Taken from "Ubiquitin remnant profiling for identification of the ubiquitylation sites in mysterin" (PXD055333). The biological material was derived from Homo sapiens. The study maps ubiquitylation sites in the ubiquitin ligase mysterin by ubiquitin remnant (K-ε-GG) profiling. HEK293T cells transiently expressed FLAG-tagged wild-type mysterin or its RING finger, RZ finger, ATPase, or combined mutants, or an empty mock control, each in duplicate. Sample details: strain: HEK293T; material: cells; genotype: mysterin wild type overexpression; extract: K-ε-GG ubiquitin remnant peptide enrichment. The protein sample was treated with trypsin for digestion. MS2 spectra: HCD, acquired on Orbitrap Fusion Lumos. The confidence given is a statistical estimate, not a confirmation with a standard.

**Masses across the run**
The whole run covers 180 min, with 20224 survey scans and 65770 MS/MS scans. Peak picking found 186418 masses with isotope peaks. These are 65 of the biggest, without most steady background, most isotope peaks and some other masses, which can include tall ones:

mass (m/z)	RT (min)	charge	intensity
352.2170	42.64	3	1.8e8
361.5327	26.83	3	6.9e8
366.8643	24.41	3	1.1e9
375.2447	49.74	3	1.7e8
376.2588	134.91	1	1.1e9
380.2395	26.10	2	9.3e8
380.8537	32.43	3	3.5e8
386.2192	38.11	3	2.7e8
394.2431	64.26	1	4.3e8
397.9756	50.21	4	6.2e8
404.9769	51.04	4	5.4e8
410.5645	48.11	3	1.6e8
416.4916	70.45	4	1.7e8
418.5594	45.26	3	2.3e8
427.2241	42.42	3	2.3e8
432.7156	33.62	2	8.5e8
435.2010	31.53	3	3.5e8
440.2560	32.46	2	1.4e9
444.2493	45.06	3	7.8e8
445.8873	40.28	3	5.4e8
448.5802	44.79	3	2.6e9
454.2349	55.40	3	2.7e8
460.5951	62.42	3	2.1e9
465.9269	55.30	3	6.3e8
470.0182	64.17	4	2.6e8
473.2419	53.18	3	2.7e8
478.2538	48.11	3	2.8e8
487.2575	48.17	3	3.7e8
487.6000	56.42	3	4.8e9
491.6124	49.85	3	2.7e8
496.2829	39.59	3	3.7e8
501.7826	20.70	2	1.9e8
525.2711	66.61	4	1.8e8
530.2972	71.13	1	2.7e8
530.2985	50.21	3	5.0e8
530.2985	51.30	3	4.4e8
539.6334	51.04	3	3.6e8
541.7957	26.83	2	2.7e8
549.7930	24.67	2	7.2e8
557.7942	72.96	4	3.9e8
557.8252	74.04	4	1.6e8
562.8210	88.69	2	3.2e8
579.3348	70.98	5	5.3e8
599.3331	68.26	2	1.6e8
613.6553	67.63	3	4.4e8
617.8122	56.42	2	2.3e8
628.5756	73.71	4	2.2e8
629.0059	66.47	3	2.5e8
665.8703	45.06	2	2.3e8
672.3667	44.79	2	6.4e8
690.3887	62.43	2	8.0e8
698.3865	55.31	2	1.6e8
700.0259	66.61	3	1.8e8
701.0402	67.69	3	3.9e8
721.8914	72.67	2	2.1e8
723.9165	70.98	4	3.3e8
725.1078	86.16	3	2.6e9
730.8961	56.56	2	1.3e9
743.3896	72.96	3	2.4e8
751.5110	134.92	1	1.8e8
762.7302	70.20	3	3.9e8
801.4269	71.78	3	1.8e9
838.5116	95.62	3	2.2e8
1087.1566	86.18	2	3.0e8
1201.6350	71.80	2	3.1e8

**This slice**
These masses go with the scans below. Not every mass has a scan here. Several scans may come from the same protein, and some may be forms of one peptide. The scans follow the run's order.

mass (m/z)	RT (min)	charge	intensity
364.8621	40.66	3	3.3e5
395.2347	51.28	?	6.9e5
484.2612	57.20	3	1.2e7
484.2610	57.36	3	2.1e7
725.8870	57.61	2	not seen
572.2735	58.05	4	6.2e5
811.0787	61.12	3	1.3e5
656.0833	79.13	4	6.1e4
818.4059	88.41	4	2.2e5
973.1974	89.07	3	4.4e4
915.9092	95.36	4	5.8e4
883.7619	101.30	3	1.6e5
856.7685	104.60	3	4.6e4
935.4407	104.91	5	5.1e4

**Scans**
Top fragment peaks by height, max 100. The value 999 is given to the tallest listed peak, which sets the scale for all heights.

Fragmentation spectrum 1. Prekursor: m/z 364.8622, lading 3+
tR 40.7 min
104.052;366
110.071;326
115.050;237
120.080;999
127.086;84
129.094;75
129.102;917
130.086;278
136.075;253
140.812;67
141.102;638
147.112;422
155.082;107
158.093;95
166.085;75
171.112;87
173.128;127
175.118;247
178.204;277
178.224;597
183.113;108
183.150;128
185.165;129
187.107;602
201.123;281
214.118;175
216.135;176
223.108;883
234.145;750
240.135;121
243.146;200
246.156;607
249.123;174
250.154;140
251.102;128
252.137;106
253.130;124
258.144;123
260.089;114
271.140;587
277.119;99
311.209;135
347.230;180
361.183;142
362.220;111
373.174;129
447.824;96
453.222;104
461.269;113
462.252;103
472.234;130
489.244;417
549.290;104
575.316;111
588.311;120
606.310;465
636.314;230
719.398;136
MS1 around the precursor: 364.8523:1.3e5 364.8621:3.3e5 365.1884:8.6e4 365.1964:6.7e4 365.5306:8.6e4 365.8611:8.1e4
Assigned peaks: y1 147.112, y2 234.145, y3 347.230, y4 462.252, y5 549.290, y6 606.310, y7 719.398, y1-18 129.102, y1-17 130.086, y2-18 216.135, internal LGS-18 240.135, internal LGS 258.144, internal GSD 260.089, internal LGSD 373.174, M immonium 104.052
Peptide: MK(gg)LGSDISK - 0.99
Protein: Helicase MOV-10 (MOV10, Q9HCE1)

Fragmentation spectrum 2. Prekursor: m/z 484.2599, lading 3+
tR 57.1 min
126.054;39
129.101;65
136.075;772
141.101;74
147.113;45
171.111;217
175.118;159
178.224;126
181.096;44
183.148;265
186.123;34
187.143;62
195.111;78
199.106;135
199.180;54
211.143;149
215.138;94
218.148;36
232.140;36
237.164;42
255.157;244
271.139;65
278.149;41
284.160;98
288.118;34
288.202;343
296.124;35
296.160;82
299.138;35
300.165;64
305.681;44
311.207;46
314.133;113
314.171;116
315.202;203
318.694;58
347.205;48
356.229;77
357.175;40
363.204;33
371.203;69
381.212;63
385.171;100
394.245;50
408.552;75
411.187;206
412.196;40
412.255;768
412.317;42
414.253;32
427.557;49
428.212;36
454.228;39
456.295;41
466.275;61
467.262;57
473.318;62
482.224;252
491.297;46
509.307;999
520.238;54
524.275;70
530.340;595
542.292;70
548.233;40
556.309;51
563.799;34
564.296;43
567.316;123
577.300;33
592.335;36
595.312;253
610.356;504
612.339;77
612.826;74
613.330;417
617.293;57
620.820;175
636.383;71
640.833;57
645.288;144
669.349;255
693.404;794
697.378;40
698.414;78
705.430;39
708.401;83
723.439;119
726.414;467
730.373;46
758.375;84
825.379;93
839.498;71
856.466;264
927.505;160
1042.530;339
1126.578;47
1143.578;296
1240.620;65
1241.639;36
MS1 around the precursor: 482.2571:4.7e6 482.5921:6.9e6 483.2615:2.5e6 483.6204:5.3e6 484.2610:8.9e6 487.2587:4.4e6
Assigned peaks: y1 175.118, y2 288.202, y3 530.340, y4 693.404, y4^2 347.205, y5 856.466, y6 927.505, y7 1042.530, y8 1143.578, y9 1240.620, y9^2 620.820, y10^2 669.349, b2 211.143, b5 524.275, b6 595.312, b7 758.375, b6-18 577.300, a2 183.148, a6 567.316, a7 730.373, internal PPT-18 278.149, internal TDA 288.118, internal PTD-18 296.124, internal PPT 296.160, internal PTD 314.133, internal PTDA 385.171, internal PPTD 411.187, internal PPTDA 482.224, internal PTDAY 548.233, internal PPTDAY 645.288, Y immonium 136.075
Peptide: LPPTDAYYK(gg)LR - 0.99
Protein: 116 kDa U5 small nuclear ribonucleoprotein component (EFTUD2, Q15029)

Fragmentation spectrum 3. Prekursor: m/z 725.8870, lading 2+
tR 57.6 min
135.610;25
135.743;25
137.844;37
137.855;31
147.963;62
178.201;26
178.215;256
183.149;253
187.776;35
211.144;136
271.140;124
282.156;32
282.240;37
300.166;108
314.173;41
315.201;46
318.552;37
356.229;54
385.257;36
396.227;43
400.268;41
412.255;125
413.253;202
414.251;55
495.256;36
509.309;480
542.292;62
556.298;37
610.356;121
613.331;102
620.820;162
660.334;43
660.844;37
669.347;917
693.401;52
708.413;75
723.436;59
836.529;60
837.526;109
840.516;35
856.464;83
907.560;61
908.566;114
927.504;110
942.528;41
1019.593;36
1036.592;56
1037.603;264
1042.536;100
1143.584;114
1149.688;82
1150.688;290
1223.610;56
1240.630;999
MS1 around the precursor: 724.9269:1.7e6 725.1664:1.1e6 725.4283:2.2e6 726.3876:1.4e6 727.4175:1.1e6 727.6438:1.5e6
Same neutral mass as scan 2, at another charge. Shared peaks include scan 2's y4, y5, y6, y7, y8, y9, y9^2 and y10^2.
Assigned peaks: y4 693.401, y5 856.464, y6 927.504, y7 1042.536, y8 1143.584, y9 1240.630, y9^2 620.820, y10^2 669.347, b2 211.144, y9-17 1223.610, y10-18^2 660.334, a2 183.149, internal K(gg)L 356.229
Peptide: LPPTDAYYK(gg)LR - 0.99
Protein: 116 kDa U5 small nuclear ribonucleoprotein component (EFTUD2, Q15029)

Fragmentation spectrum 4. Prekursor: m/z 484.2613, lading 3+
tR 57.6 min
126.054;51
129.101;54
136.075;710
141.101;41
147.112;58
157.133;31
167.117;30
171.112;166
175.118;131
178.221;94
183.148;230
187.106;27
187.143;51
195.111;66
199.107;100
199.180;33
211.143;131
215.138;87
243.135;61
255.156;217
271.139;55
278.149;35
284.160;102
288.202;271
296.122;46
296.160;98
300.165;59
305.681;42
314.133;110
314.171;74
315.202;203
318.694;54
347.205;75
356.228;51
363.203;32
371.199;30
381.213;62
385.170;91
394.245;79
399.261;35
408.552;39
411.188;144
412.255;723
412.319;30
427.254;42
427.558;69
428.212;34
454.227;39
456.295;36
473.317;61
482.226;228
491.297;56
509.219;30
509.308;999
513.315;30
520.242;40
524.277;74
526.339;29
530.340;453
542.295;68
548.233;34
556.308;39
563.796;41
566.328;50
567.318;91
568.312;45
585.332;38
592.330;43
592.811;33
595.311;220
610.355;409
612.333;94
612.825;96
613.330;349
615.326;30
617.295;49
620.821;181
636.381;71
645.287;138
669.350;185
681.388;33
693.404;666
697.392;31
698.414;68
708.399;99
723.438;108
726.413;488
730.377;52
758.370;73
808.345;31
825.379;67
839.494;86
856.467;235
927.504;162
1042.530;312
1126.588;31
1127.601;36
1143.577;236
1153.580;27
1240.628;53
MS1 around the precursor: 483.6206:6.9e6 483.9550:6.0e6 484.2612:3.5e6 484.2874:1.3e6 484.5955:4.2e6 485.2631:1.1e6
Same neutral mass as scan 3, in a different charge state and at about the same time. Shared peaks include that scan's y4, y5, y6, y7, y8, y9, y9^2 and y10^2.
Assigned peaks: y1 175.118, y2 288.202, y3 530.340, y4 693.404, y4^2 347.205, y5 856.467, y6 927.504, y7 1042.530, y8 1143.577, y9 1240.628, y9^2 620.821, y10^2 669.350, b2 211.143, b5 524.277, b6 595.311, b7 758.370, y3-17 513.315, a2 183.148, a7 730.377, internal PPT-18 278.149, internal PTD-18 296.122, internal PPT 296.160, internal PTD 314.133, internal PTDA 385.170, internal PPTD 411.188, internal PPTDA 482.226, internal PTDAY 548.233, internal PPTDAY 645.287, Y immonium 136.075
Peptide: LPPTDAYYK(gg)LR - 0.99
Protein: 116 kDa U5 small nuclear ribonucleoprotein component (EFTUD2, Q15029)

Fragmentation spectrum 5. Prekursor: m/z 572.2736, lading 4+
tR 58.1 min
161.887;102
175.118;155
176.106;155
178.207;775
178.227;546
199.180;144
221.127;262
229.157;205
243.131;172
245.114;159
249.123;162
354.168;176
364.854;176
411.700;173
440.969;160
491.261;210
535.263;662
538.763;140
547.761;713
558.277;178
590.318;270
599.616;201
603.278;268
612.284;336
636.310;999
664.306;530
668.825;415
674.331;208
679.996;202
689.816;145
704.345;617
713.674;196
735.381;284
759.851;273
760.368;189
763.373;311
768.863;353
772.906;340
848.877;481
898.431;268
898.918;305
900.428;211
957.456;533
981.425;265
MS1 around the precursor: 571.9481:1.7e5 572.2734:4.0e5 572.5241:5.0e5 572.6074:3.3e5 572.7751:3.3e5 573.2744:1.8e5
Assigned peaks: y1 175.118, y4 535.263, y5 664.306, y6 763.373, y7 900.428, y8 957.456, y9^2 547.761, y10^2 612.284, y11^2 668.825, y12^2 704.345, y13^2 768.863, y14^2 848.877, y16^3 679.996, y17^3 713.674, b2 249.123, b3 491.261, y9-18^2 538.763, y10-18^2 603.278, y13-18^2 759.851, a2 221.127
Peptide: FTK(gg)VC(cam)EALEHGHVEWSSR - 0.99
Protein: Prolyl 3-hydroxylase OGFOD1 (OGFOD1, Q8N543)

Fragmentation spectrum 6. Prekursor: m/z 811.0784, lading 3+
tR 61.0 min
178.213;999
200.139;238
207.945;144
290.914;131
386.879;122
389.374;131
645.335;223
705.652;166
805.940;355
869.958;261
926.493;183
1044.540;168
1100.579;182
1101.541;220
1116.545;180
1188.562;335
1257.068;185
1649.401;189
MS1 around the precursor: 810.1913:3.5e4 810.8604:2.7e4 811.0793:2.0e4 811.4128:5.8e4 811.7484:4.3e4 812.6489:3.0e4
Assigned peaks: y6 645.335, y10 1101.541, y11 1188.562, y19^2 1116.545, b2 200.139
Peptide: AKPDFK(gg)ELTVSNNDINEAGVR - 0.55
Protein: Ribonuclease inhibitor (RNH1, P13489), if the peptide is right

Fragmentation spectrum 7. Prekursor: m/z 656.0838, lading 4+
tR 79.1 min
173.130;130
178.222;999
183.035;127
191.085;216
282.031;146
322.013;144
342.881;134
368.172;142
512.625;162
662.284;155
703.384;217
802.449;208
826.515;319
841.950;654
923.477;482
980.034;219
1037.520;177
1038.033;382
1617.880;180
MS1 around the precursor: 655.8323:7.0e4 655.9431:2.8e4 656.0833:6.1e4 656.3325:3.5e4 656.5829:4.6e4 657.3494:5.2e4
Assigned peaks: y6 826.515, y13^2 841.950, y14^2 923.477, y15^2 980.034, y16^2 1037.520, b7 662.284, a2 191.085
Peptide: SMGGTLDLYSIDEHFQPK(gg)QIVK picked at isotope +1 - 0.35 / SMGGTLDLYSIDEHFQPKQIVK(gg) picked at isotope +1 - 0.25
Protein: Prolyl 3-hydroxylase OGFOD1 (OGFOD1, Q8N543), if the peptide is right

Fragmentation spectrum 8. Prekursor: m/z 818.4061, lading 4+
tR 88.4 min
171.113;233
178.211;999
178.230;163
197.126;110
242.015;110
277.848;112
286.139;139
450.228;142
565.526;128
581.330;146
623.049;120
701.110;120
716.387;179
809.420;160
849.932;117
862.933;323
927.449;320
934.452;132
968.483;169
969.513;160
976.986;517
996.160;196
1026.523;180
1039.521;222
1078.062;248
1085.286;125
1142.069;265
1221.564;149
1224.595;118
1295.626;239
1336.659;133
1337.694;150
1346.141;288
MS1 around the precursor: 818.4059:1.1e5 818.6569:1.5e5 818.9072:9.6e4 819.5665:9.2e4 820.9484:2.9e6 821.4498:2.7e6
Assigned peaks: y6 716.387, y10 1336.659, y14^2 862.933, y15^2 927.449, y16^2 976.986, y17^2 1026.523, y20^2 1221.564, b2 171.113, b3 286.139, b6 581.330, y16-17^2 968.483
Peptide: VADPVVTFC(cam)ETVVETSSLK(gg)C(cam)FAETPNKK - 0.70 / VADPVVTFC(cam)ETVVETSSLKC(cam)FAETPNK(gg)K - 0.15
Protein: 116 kDa U5 small nuclear ribonucleoprotein component (EFTUD2, Q15029)

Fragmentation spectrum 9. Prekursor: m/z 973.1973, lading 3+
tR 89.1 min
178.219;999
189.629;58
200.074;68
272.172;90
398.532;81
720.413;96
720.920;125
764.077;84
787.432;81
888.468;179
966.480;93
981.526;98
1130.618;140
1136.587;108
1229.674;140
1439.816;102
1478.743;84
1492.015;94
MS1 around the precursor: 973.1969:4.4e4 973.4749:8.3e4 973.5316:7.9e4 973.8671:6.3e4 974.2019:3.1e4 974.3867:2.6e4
Assigned peaks: y2 272.172, y7 787.432, y8 888.468, y9 1130.618, y10 1229.674, y12 1439.816, y12^2 720.413, b14 1478.743, y12^2 M+1 720.920
Peptide: VPAGNWVLIEGVDQPIVK(gg)TATITEPR - 0.60
Protein: 116 kDa U5 small nuclear ribonucleoprotein component (EFTUD2, Q15029), if the peptide is right

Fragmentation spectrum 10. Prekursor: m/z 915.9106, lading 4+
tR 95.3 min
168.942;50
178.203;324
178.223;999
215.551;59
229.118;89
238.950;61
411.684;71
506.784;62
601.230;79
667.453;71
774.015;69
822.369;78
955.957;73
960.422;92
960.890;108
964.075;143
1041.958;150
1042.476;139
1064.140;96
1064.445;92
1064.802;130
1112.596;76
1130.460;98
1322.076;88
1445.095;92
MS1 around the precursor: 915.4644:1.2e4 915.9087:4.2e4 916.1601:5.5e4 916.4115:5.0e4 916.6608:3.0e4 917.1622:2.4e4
Assigned peaks: y9 1130.460, y14^2 822.369, y16^2 960.422, y17^2 1041.958, y21^2 1322.076, y23^2 1445.095, y26^3 1064.140, b2 229.118
Peptide: IDLESTIDMSC(cam)AK(gg)YEFTDALLC(cam)HDDELEGR - 0.90
Protein: Prolyl 3-hydroxylase OGFOD1 (OGFOD1, Q8N543)

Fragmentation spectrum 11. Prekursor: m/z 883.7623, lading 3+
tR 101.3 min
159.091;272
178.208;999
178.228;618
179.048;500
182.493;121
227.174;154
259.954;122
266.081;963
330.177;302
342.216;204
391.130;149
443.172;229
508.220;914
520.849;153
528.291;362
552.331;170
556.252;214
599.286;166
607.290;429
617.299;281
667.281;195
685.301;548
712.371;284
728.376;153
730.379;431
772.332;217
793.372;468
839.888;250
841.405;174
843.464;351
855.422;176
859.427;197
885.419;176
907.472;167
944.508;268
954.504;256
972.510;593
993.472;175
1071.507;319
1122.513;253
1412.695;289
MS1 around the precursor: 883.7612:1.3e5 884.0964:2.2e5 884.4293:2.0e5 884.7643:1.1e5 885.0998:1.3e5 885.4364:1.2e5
Assigned peaks: y1 179.048, y2 266.081, y3 508.220, y4 607.290, y5 793.372, y7 993.472, y8 1122.513, b2 227.174, b5 617.299, b6 730.379, b7 843.464, b8 972.510, b5-18 599.286, b6-18 712.371, b8-18 954.504, a8 944.508, internal K(gg)S 330.177, internal VK(gg) 342.216, internal C(cam)ET 391.130, internal PGC(cam)Q 443.172, internal WVK(gg) 528.291, internal PGC(cam)QL 556.252, internal PGC(cam)QLE 685.301, W immonium 159.091
Peptide: LLC(cam)ETLLEPGC(cam)QLESLWVK(gg)SC(cam) - 0.99
Protein: Ribonuclease inhibitor (RNH1, P13489)

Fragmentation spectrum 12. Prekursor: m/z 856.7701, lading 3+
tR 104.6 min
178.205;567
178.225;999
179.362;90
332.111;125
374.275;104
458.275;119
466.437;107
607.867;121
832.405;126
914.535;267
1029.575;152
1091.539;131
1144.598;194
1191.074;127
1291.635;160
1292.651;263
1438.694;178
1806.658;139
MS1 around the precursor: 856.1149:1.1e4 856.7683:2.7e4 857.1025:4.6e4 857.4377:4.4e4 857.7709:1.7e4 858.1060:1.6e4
Assigned peaks: y8 914.535, y9 1029.575, y10 1144.598, y11 1291.635, y18^2 1091.539, y20-17^2 1191.074
Peptide: GLSEDVSISK(gg)FFDDPMLLELAK - 0.60
Protein: 116 kDa U5 small nuclear ribonucleoprotein component (EFTUD2, Q15029), if the peptide is right

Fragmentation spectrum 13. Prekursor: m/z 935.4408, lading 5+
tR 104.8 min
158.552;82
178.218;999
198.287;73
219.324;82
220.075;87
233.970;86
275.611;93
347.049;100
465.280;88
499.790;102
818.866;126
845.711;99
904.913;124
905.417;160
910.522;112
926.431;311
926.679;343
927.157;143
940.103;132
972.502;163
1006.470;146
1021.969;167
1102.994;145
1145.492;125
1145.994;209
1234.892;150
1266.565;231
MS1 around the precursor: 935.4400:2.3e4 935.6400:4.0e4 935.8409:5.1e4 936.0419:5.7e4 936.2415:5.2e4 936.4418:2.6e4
Assigned peaks: y14^2 818.866, y16^2 904.913, y18^2 1021.969, y20^2 1145.492, y21^2 1266.565, y25^3 1006.470, b8 972.502, y16^2 M+1 905.417, y20^2 M+1 1145.994
Peptide: LLC(cam)ETLLEPGC(cam)QLESLWVK(gg)SC(cam)SFTAAC(cam)C(cam)SHFSSVLAQNR - 0.60
Protein: Ribonuclease inhibitor (RNH1, P13489), if the peptide is right

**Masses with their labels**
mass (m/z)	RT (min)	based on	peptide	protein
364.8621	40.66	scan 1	MK(gg)LGSDISK	MOV10
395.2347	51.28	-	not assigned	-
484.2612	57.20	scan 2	LPPTDAYYK(gg)LR	EFTUD2
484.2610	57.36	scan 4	LPPTDAYYK(gg)LR	EFTUD2
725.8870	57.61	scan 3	LPPTDAYYK(gg)LR	EFTUD2
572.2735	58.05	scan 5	FTK(gg)VC(cam)EALEHGHVEWSSR	OGFOD1
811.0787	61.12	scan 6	AKPDFK(gg)ELTVSNNDINEAGVR (uncertain)	RNH1, if the peptide is right
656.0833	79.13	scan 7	SMGGTLDLYSIDEHFQPK(gg)QIVK picked at isotope +1 (only a guess)	OGFOD1, if the peptide is right
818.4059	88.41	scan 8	VADPVVTFC(cam)ETVVETSSLK(gg)C(cam)FAETPNKK (site uncertain)	EFTUD2
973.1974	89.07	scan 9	VPAGNWVLIEGVDQPIVK(gg)TATITEPR (uncertain)	EFTUD2, if the peptide is right
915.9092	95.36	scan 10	IDLESTIDMSC(cam)AK(gg)YEFTDALLC(cam)HDDELEGR	OGFOD1
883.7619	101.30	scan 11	LLC(cam)ETLLEPGC(cam)QLESLWVK(gg)SC(cam)	RNH1
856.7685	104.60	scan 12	GLSEDVSISK(gg)FFDDPMLLELAK (uncertain)	EFTUD2, if the peptide is right
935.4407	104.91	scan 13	LLC(cam)ETLLEPGC(cam)QLESLWVK(gg)SC(cam)SFTAAC(cam)C(cam)SHFSSVLAQNR (uncertain)	RNH1, if the peptide is right

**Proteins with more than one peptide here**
- Scans 2, 3, 4 and 8: 2 peptides of 116 kDa U5 small nuclear ribonucleoprotein component (EFTUD2, Q15029). These scans cover residues 269-279 and 655-682 of its 972 residues. Scans 9 and 12 may belong here too.
- Scans 5 and 10: 2 peptides of Prolyl 3-hydroxylase OGFOD1 (OGFOD1, Q8N543). These scans cover residues 133-162 and 304-321 of its 542 residues. Scan 7 may belong here too.